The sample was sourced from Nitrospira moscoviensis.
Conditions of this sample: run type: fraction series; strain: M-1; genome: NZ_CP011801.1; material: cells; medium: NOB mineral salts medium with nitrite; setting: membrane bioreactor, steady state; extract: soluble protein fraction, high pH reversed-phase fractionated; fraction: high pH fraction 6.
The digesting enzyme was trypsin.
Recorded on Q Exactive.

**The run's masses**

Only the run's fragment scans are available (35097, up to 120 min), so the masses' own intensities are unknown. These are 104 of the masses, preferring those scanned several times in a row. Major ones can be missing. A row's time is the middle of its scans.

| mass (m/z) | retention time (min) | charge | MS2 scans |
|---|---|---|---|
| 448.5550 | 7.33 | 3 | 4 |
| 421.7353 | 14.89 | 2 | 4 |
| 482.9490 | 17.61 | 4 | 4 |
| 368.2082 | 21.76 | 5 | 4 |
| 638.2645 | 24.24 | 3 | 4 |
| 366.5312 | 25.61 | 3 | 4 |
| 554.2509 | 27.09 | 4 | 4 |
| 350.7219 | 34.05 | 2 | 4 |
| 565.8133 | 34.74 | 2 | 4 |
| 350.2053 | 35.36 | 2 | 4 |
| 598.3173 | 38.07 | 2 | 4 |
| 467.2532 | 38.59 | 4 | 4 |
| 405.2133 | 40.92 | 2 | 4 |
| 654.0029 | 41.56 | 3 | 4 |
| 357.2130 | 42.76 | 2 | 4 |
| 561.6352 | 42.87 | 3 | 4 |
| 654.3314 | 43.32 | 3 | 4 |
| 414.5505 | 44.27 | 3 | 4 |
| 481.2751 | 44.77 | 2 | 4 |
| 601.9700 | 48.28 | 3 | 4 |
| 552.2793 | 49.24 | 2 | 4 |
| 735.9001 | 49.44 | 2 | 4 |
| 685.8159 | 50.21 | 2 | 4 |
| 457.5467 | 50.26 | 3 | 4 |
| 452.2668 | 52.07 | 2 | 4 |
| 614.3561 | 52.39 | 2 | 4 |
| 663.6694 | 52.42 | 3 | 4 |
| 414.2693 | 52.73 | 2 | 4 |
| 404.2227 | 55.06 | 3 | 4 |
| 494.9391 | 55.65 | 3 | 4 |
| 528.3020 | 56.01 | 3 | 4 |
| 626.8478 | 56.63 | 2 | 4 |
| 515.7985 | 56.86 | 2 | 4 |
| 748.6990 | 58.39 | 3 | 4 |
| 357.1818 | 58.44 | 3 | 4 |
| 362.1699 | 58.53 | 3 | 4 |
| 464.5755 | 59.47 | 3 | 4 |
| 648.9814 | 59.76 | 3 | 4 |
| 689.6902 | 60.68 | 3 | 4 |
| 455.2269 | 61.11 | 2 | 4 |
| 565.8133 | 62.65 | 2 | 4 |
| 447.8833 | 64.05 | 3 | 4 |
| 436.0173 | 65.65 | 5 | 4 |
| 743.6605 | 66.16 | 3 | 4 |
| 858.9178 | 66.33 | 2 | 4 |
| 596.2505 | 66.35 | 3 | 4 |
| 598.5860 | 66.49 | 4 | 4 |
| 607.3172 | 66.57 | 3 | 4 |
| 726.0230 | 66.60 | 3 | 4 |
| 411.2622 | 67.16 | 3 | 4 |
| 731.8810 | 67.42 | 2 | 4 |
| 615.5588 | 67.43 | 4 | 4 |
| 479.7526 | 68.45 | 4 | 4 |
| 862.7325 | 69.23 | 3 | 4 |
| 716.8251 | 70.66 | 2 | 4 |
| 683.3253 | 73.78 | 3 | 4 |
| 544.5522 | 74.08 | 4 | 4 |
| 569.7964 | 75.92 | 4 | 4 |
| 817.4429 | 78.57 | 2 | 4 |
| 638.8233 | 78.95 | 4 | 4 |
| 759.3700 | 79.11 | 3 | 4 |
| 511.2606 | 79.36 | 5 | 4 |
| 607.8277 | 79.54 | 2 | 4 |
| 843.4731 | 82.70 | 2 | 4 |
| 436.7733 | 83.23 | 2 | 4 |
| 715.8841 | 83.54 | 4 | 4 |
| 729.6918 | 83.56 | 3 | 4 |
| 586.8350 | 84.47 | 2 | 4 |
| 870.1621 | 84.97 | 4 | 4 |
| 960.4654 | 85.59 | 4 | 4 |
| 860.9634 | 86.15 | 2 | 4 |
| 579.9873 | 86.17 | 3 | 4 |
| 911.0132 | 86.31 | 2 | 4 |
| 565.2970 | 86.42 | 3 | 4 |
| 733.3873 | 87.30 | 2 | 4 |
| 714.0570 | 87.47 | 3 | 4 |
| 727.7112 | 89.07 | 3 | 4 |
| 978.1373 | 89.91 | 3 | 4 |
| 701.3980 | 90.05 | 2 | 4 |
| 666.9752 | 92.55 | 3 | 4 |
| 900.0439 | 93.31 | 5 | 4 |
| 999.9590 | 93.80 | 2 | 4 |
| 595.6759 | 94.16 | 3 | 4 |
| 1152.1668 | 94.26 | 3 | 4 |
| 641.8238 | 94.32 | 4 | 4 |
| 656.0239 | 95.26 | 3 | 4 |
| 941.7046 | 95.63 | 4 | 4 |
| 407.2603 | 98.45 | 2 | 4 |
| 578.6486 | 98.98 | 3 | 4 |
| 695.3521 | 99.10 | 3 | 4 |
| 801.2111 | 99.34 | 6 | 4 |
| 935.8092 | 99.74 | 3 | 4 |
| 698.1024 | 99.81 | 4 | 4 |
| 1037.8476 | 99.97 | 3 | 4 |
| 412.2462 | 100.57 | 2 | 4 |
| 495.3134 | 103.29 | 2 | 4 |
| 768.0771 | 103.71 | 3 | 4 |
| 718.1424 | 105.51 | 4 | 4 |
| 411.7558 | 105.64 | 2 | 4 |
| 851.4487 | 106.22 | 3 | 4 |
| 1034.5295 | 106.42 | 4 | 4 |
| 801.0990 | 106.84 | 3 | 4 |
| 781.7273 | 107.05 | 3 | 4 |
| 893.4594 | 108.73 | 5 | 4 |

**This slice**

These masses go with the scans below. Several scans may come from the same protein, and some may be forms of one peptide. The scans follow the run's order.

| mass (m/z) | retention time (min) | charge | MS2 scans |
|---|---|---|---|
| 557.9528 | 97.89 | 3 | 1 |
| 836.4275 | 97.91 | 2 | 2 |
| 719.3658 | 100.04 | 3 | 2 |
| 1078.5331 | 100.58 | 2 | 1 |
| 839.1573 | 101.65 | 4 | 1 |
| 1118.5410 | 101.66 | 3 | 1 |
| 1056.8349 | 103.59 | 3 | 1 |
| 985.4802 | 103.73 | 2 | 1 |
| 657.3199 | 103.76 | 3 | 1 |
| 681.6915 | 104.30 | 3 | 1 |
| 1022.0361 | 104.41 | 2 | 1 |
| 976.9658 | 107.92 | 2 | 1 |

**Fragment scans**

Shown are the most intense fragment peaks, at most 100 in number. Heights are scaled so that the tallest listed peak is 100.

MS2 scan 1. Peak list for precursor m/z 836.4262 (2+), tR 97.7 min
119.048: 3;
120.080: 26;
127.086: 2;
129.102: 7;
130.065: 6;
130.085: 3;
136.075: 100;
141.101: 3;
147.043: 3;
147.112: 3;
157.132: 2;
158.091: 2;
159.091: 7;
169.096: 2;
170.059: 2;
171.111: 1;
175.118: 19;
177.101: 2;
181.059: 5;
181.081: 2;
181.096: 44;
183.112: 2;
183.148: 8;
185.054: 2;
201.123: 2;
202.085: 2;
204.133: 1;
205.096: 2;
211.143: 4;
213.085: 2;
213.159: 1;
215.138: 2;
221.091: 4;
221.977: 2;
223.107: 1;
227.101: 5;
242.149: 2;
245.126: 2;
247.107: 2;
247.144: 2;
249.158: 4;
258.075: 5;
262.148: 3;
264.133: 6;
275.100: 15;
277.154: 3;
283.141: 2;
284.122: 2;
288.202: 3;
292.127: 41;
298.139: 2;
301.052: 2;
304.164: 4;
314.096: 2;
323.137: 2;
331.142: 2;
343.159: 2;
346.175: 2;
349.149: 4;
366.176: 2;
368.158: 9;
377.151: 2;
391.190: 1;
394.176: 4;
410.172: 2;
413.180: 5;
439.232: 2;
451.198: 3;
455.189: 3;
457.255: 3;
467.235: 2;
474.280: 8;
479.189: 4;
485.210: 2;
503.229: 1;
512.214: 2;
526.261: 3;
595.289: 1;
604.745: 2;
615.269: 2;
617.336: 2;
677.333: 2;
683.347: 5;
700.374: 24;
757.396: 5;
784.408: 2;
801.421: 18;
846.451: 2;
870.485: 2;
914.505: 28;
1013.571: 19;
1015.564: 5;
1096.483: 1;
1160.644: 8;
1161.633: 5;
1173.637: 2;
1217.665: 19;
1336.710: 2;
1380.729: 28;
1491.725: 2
Matched peaks:
175.118: y1 +R
288.202: y2 +L
474.280: y3 +W
700.374: y5 +PE
801.421: y6 +T
914.505: y7 +L
1013.571: y8 +V
1160.644: y9 +F
1217.665: y10 +G
1380.729: y11 +Y
292.127: b2 +YQ
455.189: b3 +Y
512.214: b4 +G
158.091: y1-NH3
457.255: y3-NH3
683.347: y5-NH3
275.100: b2-NH3
264.133: a2
177.101: GF-CO internal
205.096: GF internal
213.159: VL internal
215.138: LT internal
221.091: YG internal
227.101: PE internal
247.144: FV internal
304.164: GFV internal
349.149: QYG internal
368.158: YGF internal
413.180: PEW internal
526.261: PEWL internal
120.080: immonium F
136.075: immonium Y
159.091: immonium W
Putative peptide: YQYGFVLTPEWLR (99%)
Source protein: CRISPR-associated protein Cas7/Cst2/DevR (devR, A0A0K2GBH8)

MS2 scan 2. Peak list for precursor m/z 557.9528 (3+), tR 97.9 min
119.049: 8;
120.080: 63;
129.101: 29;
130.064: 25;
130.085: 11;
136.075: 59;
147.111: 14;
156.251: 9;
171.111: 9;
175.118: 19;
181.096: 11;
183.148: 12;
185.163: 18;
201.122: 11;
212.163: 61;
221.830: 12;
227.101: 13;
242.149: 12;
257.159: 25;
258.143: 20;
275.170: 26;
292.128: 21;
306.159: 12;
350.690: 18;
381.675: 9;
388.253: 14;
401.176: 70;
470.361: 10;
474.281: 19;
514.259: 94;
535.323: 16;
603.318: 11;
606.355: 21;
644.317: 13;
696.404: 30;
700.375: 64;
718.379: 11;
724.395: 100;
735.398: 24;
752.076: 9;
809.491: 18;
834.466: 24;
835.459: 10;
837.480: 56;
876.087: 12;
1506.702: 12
The same neutral mass as scan 1, at another charge and at about the same time. Shared peaks include that scan's b2, y1, y3 and y5.
Matched peaks:
175.118: y1 +R
474.281: y3 +WL
603.318: y4 +E
700.375: y5 +P
350.690: y5++
292.128: b2 +YQ
120.080: immonium F
136.075: immonium Y
Putative peptide: YQYGFVLTPEWLR (90%)
Source protein: CRISPR-associated protein Cas7/Cst2/DevR (devR, A0A0K2GBH8)
Likely also present: REDIPLLVEAFLQK, 3+, precursor 557.65. Ions: y1 147.111, y2 275.170, y3 388.253, b3 401.176, b4 514.259, y4 535.323, y5 606.355, b6 724.395, y6 735.398, y7 834.466, b7 837.480

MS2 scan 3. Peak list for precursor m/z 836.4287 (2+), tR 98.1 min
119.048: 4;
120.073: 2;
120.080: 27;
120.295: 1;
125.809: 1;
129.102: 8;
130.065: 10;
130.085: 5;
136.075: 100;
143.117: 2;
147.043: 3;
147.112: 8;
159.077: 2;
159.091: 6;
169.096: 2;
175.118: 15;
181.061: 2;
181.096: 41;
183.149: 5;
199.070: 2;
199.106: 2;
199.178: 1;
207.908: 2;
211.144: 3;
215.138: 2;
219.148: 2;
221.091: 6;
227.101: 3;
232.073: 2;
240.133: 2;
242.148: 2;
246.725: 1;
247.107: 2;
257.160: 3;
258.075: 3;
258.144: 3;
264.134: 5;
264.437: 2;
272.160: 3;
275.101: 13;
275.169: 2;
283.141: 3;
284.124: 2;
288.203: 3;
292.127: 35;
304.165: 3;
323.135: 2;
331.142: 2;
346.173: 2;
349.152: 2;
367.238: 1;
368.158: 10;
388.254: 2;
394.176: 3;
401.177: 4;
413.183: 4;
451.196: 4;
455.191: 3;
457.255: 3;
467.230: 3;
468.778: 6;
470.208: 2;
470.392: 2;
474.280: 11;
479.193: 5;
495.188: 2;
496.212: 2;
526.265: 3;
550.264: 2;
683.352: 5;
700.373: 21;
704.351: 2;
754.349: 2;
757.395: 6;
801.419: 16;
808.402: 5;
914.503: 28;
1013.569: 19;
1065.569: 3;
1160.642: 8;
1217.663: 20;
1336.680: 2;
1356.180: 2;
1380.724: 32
Same precursor as scan 1 and at about the same time. The peaks in common include that scan's y3, y5, y6, y7, y8, y9, y10 and y11.
Matched peaks:
175.118: y1 +R
288.203: y2 +L
474.280: y3 +W
700.373: y5 +PE
801.419: y6 +T
914.503: y7 +L
1013.569: y8 +V
1160.642: y9 +F
1217.663: y10 +G
1380.724: y11 +Y
292.127: b2 +YQ
455.191: b3 +Y
457.255: y3-NH3
683.352: y5-NH3
275.101: b2-NH3
495.188: b4-NH3
264.134: a2
181.096: TP-H2O internal
199.106: TP internal
215.138: LT internal
221.091: YG internal
227.101: PE internal
304.165: GFV internal
349.152: QYG internal
368.158: YGF internal
413.183: PEW internal
467.230: YGFV internal
526.265: PEWL internal
120.080: immonium F
136.075: immonium Y
159.091: immonium W
Putative peptide: YQYGFVLTPEWLR (99%)
Source protein: CRISPR-associated protein Cas7/Cst2/DevR (devR, A0A0K2GBH8)

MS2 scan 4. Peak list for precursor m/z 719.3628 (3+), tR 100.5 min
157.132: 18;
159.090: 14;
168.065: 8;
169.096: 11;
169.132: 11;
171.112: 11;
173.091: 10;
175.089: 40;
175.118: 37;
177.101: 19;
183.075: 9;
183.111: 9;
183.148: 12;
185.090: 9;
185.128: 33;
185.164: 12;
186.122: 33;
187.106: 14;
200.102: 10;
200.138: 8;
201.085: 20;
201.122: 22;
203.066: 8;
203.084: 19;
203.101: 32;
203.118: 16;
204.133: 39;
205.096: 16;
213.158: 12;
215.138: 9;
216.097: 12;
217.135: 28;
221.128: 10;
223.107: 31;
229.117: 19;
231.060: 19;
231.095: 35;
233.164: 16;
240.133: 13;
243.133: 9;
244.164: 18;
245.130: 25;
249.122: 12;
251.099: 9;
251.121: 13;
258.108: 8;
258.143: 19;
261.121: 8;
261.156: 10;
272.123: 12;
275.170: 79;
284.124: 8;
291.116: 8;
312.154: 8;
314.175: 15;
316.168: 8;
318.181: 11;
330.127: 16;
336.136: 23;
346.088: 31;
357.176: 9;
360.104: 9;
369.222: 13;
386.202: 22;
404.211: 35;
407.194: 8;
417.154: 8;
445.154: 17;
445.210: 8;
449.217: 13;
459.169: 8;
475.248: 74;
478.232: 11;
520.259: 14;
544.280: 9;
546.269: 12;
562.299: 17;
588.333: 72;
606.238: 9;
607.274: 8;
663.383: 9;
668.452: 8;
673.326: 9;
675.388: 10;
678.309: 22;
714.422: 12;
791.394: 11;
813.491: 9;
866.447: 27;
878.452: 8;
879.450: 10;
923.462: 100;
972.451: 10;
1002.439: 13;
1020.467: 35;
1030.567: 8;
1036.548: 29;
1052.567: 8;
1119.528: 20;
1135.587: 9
Matched peaks:
204.133: y2 +GK
275.170: y3 +A
404.211: y4 +E
475.248: y5 +A
588.333: y6 +L
866.447: y8 +FM
923.462: y9 +G
1036.548: y10 +L
186.122: b2 +GK
562.299: b5 +QTF
675.388: b6 +I
1020.467: b9 +DDD
1119.528: b10 +V
187.106: y2-NH3
258.143: y3-NH3
386.202: y4-H2O
169.096: b2-NH3
544.280: b5-H2O
1002.439: b9-H2O
258.108: EAG internal
272.123: AEA internal
316.168: MLA internal
318.181: LGF internal
330.127: DDV internal
336.136: GFM internal
346.088: DDD internal
445.154: DDDV internal
445.210: MLAE internal
449.217: LGFM internal
459.169: IDDD internal
Putative peptide: GKQTFIDDDVLGFMLAEAGK via the M+1 peak (99%)
Source protein: CRISPR-associated protein Cas7/Cst2/DevR (devR, A0A0K2GBH8)

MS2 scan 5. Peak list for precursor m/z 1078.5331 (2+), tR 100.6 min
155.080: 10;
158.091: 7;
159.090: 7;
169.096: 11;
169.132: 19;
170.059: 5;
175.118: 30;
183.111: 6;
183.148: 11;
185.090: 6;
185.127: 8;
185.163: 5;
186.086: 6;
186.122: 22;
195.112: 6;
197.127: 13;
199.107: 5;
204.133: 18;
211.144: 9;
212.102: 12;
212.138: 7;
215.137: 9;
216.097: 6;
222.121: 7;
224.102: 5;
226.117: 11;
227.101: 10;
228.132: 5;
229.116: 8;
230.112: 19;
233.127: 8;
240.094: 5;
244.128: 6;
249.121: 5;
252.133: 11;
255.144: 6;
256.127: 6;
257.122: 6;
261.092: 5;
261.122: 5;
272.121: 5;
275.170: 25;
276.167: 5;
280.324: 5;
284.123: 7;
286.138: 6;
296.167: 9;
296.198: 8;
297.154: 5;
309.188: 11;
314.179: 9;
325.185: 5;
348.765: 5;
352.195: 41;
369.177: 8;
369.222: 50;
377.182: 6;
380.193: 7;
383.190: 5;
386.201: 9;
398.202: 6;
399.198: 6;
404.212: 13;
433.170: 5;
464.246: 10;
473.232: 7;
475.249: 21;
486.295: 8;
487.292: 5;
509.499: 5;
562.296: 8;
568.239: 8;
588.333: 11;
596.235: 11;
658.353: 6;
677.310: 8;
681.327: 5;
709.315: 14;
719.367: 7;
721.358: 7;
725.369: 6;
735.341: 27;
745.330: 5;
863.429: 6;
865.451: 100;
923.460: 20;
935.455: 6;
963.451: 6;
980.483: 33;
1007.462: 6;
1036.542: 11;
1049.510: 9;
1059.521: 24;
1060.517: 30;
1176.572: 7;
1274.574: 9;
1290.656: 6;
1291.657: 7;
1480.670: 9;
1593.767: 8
Matched peaks:
204.133: y2 +GK
275.170: y3 +A
404.212: y4 +E
475.249: y5 +A
588.333: y6 +L
719.367: y7 +M
923.460: y9 +GF
1036.542: y10 +L
1480.670: y14
1593.767: y15 +I
1049.510: y19++
186.122: b2 +GK
314.179: b3 +Q
562.296: b5 +TF
386.201: y4-H2O
169.096: b2-NH3
296.167: b3-H2O
297.154: b3-NH3
398.202: b4-NH3
658.353: b6-NH3
272.121: AEA internal
377.182: QTF internal
Putative peptide: GKQTFIDDDVLGFMLAEAGK via the M+1 peak (99%)
Source protein: CRISPR-associated protein Cas7/Cst2/DevR (devR, A0A0K2GBH8)

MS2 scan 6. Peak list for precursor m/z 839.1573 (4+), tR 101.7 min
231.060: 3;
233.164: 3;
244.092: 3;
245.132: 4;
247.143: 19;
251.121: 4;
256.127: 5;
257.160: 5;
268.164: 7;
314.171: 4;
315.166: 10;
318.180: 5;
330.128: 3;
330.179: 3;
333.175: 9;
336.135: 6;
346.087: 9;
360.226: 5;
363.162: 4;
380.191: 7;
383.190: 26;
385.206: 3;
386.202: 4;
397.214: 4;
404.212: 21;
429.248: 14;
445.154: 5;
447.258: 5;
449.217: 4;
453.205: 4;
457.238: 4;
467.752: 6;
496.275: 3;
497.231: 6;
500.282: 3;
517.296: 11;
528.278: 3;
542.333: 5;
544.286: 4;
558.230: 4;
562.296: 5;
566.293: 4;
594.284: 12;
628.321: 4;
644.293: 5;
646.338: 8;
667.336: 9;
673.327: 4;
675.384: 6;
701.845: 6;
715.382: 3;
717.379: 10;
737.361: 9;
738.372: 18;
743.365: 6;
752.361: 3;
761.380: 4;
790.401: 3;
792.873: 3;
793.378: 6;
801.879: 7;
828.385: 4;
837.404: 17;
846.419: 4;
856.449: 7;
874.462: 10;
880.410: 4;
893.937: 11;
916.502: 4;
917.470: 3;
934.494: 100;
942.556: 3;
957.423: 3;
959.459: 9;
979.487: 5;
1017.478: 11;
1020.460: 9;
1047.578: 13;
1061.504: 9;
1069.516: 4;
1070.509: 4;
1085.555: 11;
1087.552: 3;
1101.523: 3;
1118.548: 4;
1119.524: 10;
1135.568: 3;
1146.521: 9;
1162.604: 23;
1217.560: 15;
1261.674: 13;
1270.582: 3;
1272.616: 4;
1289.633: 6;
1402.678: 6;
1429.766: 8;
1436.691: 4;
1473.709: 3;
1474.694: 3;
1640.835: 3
Matched peaks:
333.175: y3 +EGK
404.212: y4 +A
517.296: y5 +I
646.338: y6 +E
717.379: y7 +A
846.419: y8 +E
1017.478: y10 +GN
1146.521: y11 +E
1217.560: y12 +A
673.327: y13++ +K
449.217: y13+++
1402.678: y14 +G
701.845: y14++
1473.709: y15 +A
737.361: y15++
801.879: y16++ +E
837.404: y17++ +A
893.937: y18++ +L
959.459: y19++ +M
1061.504: y21++ +GF
562.296: b5
675.384: b6 +I
790.401: b7 +D
1020.460: b9 +DD
1119.524: b10 +V
1289.633: b12 +LG
1436.691: b13 +F
315.166: y3-H2O
386.202: y4-H2O
628.321: y6-H2O
792.873: y16-H2O++
828.385: y17-H2O++
397.214: b4-H2O
544.286: b5-H2O
1101.523: b10-H2O
1272.616: b12-NH3
257.160: AGK internal
314.171: LAE internal
318.180: LGF internal
330.128: DDV internal
336.135: GFM internal
346.087: DDD internal
385.206: DVLG internal
445.154: DDDV internal
793.378: y16-H2O++ M+1
Putative peptide: GKQTFIDDDVLGFMLAEAGKAEGNEAEIAEGK (99%)
Source protein: CRISPR-associated protein Cas7/Cst2/DevR (devR, A0A0K2GBH8)
Likely also present: VAPAGSATDADIVITGVVQDFSANAK, 3+, precursor 839.76. Ions: b3 268.164, y8 880.410, b12 1069.516, y11 1135.568

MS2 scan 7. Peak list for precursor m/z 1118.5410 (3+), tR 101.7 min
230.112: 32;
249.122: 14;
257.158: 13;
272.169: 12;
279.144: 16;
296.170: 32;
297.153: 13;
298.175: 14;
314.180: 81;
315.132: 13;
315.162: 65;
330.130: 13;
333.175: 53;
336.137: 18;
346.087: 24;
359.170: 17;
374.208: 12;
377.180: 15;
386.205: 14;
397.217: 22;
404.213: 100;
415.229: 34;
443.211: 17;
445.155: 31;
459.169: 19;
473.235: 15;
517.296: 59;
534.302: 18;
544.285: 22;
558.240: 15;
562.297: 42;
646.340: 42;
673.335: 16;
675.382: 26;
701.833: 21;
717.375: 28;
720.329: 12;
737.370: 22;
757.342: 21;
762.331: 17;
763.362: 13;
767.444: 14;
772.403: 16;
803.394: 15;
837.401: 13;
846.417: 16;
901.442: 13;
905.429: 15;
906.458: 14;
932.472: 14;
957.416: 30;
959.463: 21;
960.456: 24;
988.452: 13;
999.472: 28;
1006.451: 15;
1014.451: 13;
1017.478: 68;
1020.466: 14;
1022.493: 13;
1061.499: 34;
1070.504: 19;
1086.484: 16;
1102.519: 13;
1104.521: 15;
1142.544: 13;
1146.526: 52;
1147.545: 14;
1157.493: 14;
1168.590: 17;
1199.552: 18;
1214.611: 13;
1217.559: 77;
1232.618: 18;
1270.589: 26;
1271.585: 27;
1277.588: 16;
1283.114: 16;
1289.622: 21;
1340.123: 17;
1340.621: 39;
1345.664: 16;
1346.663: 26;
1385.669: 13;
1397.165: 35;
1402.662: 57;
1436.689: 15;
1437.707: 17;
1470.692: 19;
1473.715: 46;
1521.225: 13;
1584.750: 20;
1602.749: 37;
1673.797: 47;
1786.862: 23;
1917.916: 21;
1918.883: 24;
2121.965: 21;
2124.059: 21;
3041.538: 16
Same neutral mass as scan 6, at another charge and at about the same time. Recurring here: scan 6's y13++, y14, y14++, y15, y15++, y17++, y19++ and y21++.
Matched peaks:
333.175: y3 +EGK
404.213: y4 +A
517.296: y5 +I
646.340: y6 +E
717.375: y7 +A
846.417: y8 +E
960.456: y9 +N
1017.478: y10 +G
1146.526: y11 +E
1217.559: y12 +A
1345.664: y13 +K
673.335: y13++
1402.662: y14 +G
701.833: y14++
1473.715: y15 +A
737.370: y15++
1602.749: y16 +E
1673.797: y17 +A
837.401: y17++
1786.862: y18 +L
1917.916: y19 +M
959.463: y19++
1061.499: y21++ +GF
1340.123: y26++
1584.750: y30++
314.180: b3 +GKQ
415.229: b4 +T
562.297: b5 +F
675.382: b6 +I
905.429: b8 +DD
1020.466: b9 +D
1232.618: b11 +VL
1289.622: b12 +G
1436.689: b13 +F
315.162: y3-H2O
386.205: y4-H2O
999.472: y10-H2O
1199.552: y12-H2O
1385.669: y14-NH3
296.170: b3-H2O
297.153: b3-NH3
397.217: b4-H2O
544.285: b5-H2O
772.403: b7-H2O
1102.519: b10-NH3
1214.611: b11-H2O
534.302: a5
230.112: QT internal
249.122: TF internal
257.158: KQ internal
330.130: DDV internal
336.137: GFM internal
346.087: DDD internal
359.170: QTF-H2O internal
377.180: QTF internal
443.211: DDVL internal
445.155: DDDV internal
459.169: IDDD internal
1340.621: y26++ M+1
Putative peptide: GKQTFIDDDVLGFMLAEAGKAEGNEAEIAEGK (99%)
Source protein: CRISPR-associated protein Cas7/Cst2/DevR (devR, A0A0K2GBH8)

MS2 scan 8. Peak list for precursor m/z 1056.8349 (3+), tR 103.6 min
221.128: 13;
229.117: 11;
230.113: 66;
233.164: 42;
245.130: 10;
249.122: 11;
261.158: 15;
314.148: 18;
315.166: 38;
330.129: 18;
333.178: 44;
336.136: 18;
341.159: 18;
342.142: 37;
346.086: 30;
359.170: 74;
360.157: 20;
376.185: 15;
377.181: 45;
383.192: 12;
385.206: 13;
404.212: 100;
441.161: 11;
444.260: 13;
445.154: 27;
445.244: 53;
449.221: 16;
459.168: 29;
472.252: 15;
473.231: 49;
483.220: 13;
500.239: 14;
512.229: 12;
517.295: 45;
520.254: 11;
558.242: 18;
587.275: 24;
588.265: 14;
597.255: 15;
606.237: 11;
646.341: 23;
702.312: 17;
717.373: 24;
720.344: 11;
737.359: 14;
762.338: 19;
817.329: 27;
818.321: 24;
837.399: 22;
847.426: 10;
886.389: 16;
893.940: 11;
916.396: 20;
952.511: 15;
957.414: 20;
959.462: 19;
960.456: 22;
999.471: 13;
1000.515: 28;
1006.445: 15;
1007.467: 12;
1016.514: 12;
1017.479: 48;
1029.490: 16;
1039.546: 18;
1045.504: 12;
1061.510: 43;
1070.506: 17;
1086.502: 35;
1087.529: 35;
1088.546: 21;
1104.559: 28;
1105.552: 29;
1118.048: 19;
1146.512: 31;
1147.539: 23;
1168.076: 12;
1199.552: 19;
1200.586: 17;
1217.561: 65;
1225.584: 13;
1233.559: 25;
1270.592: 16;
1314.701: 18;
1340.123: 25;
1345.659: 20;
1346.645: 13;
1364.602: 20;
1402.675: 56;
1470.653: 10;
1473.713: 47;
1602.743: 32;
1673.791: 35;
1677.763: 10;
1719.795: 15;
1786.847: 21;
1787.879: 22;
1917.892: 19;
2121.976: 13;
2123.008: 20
Relative to scan 6, the neutral mass is about 185.12 Da lighter. Recurring here: scan 6's y12, y14, y15, y15++, y17++, y18++, y19++ and y21++. Moved by the same mass: scan 6's b5 to 377.181 (b3 here).
Matched peaks:
333.178: y3 +EGK
404.212: y4 +A
517.295: y5 +I
646.341: y6 +E
717.373: y7 +A
960.456: y9 +NE
1017.479: y10 +G
1146.512: y11 +E
1217.561: y12 +A
1345.659: y13 +K
1402.675: y14 +G
1473.713: y15 +A
737.359: y15++
1602.743: y16 +E
1673.791: y17 +A
837.399: y17++
893.940: y18++ +L
959.462: y19++ +M
1061.510: y21++ +GF
1118.048: y22++ +L
1340.123: y26++
230.113: b2 +QT
377.181: b3 +F
315.166: y3-H2O
999.471: y10-H2O
500.239: y10-H2O++
1199.552: y12-H2O
359.170: b3-H2O
360.157: b3-NH3
472.252: b4-H2O
587.275: b5-H2O
588.265: b5-NH3
702.312: b6-H2O
817.329: b7-H2O
818.321: b7-NH3
916.396: b8-H2O
1029.490: b9-H2O
1086.502: b10-H2O
1364.602: b12-H2O
1677.763: b15-H2O
221.128: TF-CO internal
229.117: ID internal
233.164: FI-CO internal
245.130: ML internal
249.122: TF internal
261.158: FI internal
330.129: DDV internal
336.136: GFM internal
346.086: DDD internal
376.185: FID internal
385.206: DVLG internal
445.154: DDDV internal
449.221: LGFM internal
459.168: IDDD internal
Putative peptide: QTFIDDDVLGFMLAEAGKAEGNEAEIAEGK (99%)
Source protein: CRISPR-associated protein Cas7/Cst2/DevR (devR, A0A0K2GBH8)

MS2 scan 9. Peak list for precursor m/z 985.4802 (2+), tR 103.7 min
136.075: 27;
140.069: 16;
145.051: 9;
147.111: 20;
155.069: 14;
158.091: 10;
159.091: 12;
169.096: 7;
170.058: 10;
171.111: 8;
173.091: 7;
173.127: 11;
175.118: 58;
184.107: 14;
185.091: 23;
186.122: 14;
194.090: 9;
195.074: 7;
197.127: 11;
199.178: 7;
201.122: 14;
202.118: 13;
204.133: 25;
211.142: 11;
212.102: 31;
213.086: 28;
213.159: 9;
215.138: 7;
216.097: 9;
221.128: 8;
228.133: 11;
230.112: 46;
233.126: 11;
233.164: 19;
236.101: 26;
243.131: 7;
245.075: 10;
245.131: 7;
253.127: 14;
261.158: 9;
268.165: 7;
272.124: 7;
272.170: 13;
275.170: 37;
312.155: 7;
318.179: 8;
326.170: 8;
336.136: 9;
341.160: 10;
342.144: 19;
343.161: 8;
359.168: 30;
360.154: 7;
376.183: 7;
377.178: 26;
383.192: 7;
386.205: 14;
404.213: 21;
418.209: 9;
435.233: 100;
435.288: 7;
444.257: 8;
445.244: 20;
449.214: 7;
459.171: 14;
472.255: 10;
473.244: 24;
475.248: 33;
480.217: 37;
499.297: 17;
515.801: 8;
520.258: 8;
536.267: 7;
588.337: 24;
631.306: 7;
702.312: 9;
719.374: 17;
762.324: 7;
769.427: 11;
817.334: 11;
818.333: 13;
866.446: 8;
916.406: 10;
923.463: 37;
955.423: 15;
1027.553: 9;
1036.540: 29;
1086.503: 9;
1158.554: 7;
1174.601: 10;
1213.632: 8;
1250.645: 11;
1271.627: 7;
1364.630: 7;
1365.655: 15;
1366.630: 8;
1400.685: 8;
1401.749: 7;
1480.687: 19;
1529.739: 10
Compared with scan 8, the neutral mass is about 1198.54 Da lighter. Recurring here: scan 8's b2 and b3. Moved by the same mass: that scan's y14 to 204.133 (y2 here), y15 to 275.170 (y3 here), y16 to 404.213 (y4 here), y17 to 475.248 (y5 here).
Matched peaks:
147.111: y1 +K
204.133: y2 +G
275.170: y3 +A
404.213: y4 +E
475.248: y5 +A
588.337: y6 +L
719.374: y7 +M
866.446: y8 +F
923.463: y9 +G
1036.540: y10 +L
1250.645: y12 +DV
1365.655: y13 +D
1480.687: y14 +D
230.112: b2 +QT
377.178: b3 +F
186.122: y2-H2O
386.205: y4-H2O
212.102: b2-H2O
213.086: b2-NH3
359.168: b3-H2O
360.154: b3-NH3
472.255: b4-H2O
473.244: b4-NH3
702.312: b6-H2O
817.334: b7-H2O
818.333: b7-NH3
916.406: b8-H2O
1086.503: b10-H2O
1364.630: b12-H2O
202.118: a2
272.124: AEA internal
318.179: LGF internal
336.136: GFM internal
376.183: FID internal
459.171: IDDD internal
Putative peptide: QTFIDDDVLGFMLAEAGK (99%)
Source protein: CRISPR-associated protein Cas7/Cst2/DevR (devR, A0A0K2GBH8)

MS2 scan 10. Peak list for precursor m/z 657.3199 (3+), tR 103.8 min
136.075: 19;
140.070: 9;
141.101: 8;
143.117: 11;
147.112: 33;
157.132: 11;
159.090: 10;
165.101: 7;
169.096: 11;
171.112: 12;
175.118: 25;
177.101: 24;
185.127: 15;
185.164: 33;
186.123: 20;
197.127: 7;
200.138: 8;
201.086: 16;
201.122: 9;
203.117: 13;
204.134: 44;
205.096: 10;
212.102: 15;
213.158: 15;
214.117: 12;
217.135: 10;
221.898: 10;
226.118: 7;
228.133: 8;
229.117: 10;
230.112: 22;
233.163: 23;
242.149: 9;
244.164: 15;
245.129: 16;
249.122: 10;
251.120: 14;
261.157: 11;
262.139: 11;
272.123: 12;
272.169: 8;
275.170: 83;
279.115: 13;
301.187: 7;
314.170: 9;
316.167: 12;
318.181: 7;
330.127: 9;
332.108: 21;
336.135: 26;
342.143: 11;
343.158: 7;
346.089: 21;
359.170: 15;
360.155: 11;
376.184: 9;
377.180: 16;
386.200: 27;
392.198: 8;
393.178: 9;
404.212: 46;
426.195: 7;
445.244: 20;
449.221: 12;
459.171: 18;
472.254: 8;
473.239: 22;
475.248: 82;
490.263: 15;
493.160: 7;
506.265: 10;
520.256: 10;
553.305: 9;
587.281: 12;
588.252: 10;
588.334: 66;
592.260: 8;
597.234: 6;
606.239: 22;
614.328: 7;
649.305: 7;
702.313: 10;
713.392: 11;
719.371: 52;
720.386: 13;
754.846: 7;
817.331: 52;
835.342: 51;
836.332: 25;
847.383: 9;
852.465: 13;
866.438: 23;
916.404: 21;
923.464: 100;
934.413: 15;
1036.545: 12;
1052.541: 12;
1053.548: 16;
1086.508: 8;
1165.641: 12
The same neutral mass as scan 9, at another charge and at about the same time. The peaks in common include scan 9's y3, y4, y5, y6, y7, y8, y9 and y10.
Matched peaks:
147.112: y1 +K
204.134: y2 +G
275.170: y3 +A
404.212: y4 +E
475.248: y5 +A
588.334: y6 +L
719.371: y7 +M
866.438: y8 +F
923.464: y9 +G
1036.545: y10 +L
230.112: b2 +QT
377.180: b3 +F
490.263: b4 +I
835.342: b7 +DDD
934.413: b8 +V
186.123: y2-H2O
386.200: y4-H2O
212.102: b2-H2O
359.170: b3-H2O
360.155: b3-NH3
472.254: b4-H2O
473.239: b4-NH3
587.281: b5-H2O
817.331: b7-H2O
916.404: b8-H2O
1086.508: b10-H2O
143.117: LG-CO internal
157.132: LA-CO internal
171.112: LG internal
177.101: GF-CO internal
185.127: LA internal
185.164: VL-CO internal
201.086: AE internal
201.122: ID-CO internal
205.096: GF internal
213.158: VL internal
217.135: ML-CO internal
229.117: ID internal
233.163: FI-CO internal
245.129: ML internal
249.122: TF internal
251.120: FM-CO internal
261.157: FI internal
272.123: AEA internal
279.115: FM internal
314.170: LAE internal
316.167: MLA internal
318.181: LGF internal
330.127: DDV internal
336.135: GFM internal
346.089: DDD internal
376.184: FID internal
392.198: FML internal
449.221: LGFM internal
459.171: IDDD internal
Putative peptide: QTFIDDDVLGFMLAEAGK (99%)
Source protein: CRISPR-associated protein Cas7/Cst2/DevR (devR, A0A0K2GBH8)

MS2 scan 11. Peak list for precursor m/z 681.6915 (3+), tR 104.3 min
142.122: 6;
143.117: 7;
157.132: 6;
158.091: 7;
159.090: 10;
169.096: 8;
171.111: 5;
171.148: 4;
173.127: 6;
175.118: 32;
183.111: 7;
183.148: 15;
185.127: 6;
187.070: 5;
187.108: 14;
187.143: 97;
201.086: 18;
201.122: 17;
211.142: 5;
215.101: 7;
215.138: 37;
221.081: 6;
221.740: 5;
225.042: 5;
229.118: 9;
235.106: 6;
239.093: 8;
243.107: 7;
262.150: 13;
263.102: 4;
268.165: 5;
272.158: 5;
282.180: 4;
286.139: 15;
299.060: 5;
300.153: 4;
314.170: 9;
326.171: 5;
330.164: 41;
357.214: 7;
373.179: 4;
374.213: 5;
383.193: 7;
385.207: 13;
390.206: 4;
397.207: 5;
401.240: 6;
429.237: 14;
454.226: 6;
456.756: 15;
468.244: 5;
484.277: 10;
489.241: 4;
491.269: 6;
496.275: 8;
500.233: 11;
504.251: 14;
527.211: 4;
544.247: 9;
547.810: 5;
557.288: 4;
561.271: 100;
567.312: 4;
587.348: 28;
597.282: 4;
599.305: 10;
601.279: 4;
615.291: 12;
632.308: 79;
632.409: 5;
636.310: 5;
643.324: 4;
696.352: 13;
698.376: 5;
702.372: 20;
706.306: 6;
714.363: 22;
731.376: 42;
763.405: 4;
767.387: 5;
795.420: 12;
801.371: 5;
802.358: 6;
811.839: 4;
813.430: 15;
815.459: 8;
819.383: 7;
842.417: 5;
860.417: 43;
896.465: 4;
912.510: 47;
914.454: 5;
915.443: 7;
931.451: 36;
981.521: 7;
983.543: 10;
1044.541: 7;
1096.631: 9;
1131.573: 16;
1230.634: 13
Matched peaks:
175.118: y1 +R
262.150: y2 +S
390.206: y3 +Q
504.251: y4 +N
561.271: y5 +G
632.308: y6 +A
731.376: y7 +V
860.417: y8 +E
931.451: y9 +A
1044.541: y10 +L
1131.573: y11 +S
1230.634: y12 +V
215.138: b2 +TL
330.164: b3 +D
429.237: b4 +V
643.324: b6 +VD
714.363: b7 +A
813.430: b8 +V
912.510: b9 +V
158.091: y1-NH3
373.179: y3-NH3
544.247: y5-NH3
842.417: y8-H2O
557.288: y11-H2O++
696.352: b7-H2O
795.420: b8-H2O
981.521: b10-H2O
187.143: a2
401.240: a4
143.117: AV-CO internal
157.132: LA-CO internal
169.096: VS-H2O internal
171.111: AV internal
173.127: SL-CO internal
183.111: SL-H2O internal
185.127: LA internal
187.070: DA internal
187.108: VS internal
201.086: AE internal
201.122: SL internal
215.101: DV internal
229.118: LD internal
243.107: NQ internal
272.158: SLA internal
286.139: VDA internal
300.153: AEV internal
314.170: DVV internal
357.214: AVVS internal
385.207: VVDA internal
Putative peptide: TLDVVDAVVSLAEVAGNQSR (99%)
Source protein: CRISPR-associated protein Cas7/Cst2/DevR (devR, A0A0K2GBH8)

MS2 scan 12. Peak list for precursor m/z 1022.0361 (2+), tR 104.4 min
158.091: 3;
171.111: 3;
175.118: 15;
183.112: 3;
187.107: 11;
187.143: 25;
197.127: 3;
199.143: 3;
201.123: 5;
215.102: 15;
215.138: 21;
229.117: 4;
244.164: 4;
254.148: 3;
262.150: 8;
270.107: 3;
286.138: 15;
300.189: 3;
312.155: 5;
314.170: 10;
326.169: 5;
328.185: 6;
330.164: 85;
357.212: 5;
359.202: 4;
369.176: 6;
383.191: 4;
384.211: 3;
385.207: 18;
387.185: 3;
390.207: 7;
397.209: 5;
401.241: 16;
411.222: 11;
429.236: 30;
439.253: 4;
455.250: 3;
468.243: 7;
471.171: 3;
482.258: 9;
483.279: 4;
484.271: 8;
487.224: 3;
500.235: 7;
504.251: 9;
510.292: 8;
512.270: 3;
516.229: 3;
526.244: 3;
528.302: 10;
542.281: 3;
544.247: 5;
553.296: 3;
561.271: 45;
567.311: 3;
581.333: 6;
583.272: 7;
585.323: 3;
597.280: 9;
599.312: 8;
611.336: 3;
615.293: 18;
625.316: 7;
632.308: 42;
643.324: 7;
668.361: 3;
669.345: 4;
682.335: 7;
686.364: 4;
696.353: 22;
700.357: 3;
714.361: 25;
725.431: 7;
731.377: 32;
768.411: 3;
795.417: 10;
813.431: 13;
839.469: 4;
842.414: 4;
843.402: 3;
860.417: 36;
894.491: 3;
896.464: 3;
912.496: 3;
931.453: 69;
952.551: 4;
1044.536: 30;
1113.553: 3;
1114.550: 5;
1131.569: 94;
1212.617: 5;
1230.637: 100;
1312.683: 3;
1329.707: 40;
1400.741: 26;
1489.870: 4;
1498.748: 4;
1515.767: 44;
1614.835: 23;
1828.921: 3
Same neutral mass as scan 11, at another charge and at about the same time. Shared peaks include that scan's y5, y6, y7, y8, y9, y10, y11 and y12.
Matched peaks:
175.118: y1 +R
262.150: y2 +S
390.207: y3 +Q
504.251: y4 +N
561.271: y5 +G
632.308: y6 +A
731.377: y7 +V
860.417: y8 +E
931.453: y9 +A
1044.536: y10 +L
1131.569: y11 +S
1230.637: y12 +V
1329.707: y13 +V
1400.741: y14 +A
1515.767: y15 +D
1614.835: y16 +V
1828.921: y18 +DV
215.138: b2 +TL
330.164: b3 +D
429.236: b4 +V
528.302: b5 +V
643.324: b6 +D
714.361: b7 +A
813.431: b8 +V
912.496: b9 +V
1312.683: b13
158.091: y1-NH3
487.224: y4-NH3
544.247: y5-NH3
842.414: y8-H2O
1113.553: y11-H2O
1114.550: y11-NH3
1212.617: y12-H2O
1498.748: y15-NH3
197.127: b2-H2O
312.155: b3-H2O
411.222: b4-H2O
510.292: b5-H2O
625.316: b6-H2O
696.353: b7-H2O
795.417: b8-H2O
894.491: b9-H2O
187.143: a2
686.364: a7
171.111: AV internal
183.112: SL-H2O internal
187.107: VS internal
199.143: VV internal
201.123: SL internal
215.102: DV internal
229.117: LD internal
286.138: VDA internal
300.189: VSL internal
314.170: DVV internal
328.185: LDV internal
357.212: AVVS internal
385.207: VVDA internal
Putative peptide: TLDVVDAVVSLAEVAGNQSR (99%)
Source protein: CRISPR-associated protein Cas7/Cst2/DevR (devR, A0A0K2GBH8)

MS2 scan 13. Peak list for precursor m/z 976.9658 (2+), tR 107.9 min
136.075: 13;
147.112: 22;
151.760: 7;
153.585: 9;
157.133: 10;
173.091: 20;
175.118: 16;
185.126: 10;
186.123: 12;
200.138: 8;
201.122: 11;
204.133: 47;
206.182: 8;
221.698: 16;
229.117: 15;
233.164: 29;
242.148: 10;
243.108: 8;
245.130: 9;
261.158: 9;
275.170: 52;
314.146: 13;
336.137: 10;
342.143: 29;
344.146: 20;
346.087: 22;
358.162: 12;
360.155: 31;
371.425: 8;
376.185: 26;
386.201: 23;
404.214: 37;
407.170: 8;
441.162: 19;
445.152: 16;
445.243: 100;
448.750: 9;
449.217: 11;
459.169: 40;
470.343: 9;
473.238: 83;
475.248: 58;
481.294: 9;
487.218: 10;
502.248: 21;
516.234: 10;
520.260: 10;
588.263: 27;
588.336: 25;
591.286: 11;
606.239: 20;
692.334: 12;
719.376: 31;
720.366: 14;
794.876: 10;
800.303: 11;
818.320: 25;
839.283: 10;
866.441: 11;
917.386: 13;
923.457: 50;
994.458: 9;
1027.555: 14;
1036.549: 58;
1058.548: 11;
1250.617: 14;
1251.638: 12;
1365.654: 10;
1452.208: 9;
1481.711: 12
Against scan 10, the neutral mass is about 17.02 Da lighter. The peaks in common include that scan's y3, y4, y5, y6, y7, y8, y9 and y10. Shifted by that mass: that scan's b3 to 360.155, b4 to 473.238, b7 to 818.320, b8 to 917.386.
Matched peaks:
147.112: y1 +K
204.133: y2 +G
275.170: y3 +A
404.214: y4 +E
475.248: y5 +A
588.336: y6 +L
719.376: y7 +M
866.441: y8 +F
923.457: y9 +G
1036.549: y10 +L
1365.654: y13 +DDV
360.155: b3 +[Gln->pyro-Glu]-QTF
473.238: b4 +I
588.263: b5 +D
818.320: b7 +DD
917.386: b8 +V
186.123: y2-H2O
386.201: y4-H2O
342.143: b3-H2O
800.303: b7-H2O
445.243: a4
157.133: LA-CO internal
185.126: LA internal
201.122: ID-CO internal
229.117: ID internal
233.164: FI-CO internal
245.130: ML internal
261.158: FI internal
336.137: GFM internal
344.146: IDD internal
346.087: DDD internal
376.185: FID internal
445.152: DDDV internal
449.217: LGFM internal
459.169: IDDD internal
Putative peptide: [Gln->pyro-Glu]-QTFIDDDVLGFMLAEAGK (99%)
Source protein: CRISPR-associated protein Cas7/Cst2/DevR (devR, A0A0K2GBH8)

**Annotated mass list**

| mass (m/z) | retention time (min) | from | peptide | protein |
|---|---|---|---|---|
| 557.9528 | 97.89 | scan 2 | YQYGFVLTPEWLR | devR |
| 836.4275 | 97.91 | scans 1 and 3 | YQYGFVLTPEWLR | devR |
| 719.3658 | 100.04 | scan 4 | GKQTFIDDDVLGFMLAEAGK via the M+1 peak | devR |
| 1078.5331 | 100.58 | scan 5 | GKQTFIDDDVLGFMLAEAGK via the M+1 peak | devR |
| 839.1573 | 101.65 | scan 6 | GKQTFIDDDVLGFMLAEAGKAEGNEAEIAEGK | devR |
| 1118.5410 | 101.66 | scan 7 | GKQTFIDDDVLGFMLAEAGKAEGNEAEIAEGK | devR |
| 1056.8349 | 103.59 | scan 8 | QTFIDDDVLGFMLAEAGKAEGNEAEIAEGK | devR |
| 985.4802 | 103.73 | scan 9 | QTFIDDDVLGFMLAEAGK | devR |
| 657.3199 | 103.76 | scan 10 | QTFIDDDVLGFMLAEAGK | devR |
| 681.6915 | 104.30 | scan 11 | TLDVVDAVVSLAEVAGNQSR | devR |
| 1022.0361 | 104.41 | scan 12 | TLDVVDAVVSLAEVAGNQSR | devR |
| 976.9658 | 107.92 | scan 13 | [Gln->pyro-Glu]-QTFIDDDVLGFMLAEAGK | devR |

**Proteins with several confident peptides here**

- Scans 1, 2, 3, 4, 5, 6, 7, 8, 9, 10, 11, 12 and 13: 6 peptides of CRISPR-associated protein Cas7/Cst2/DevR (devR, A0A0K2GBH8). These scans cover residues 93-124, 181-193 and 198-217 of its 314 residues.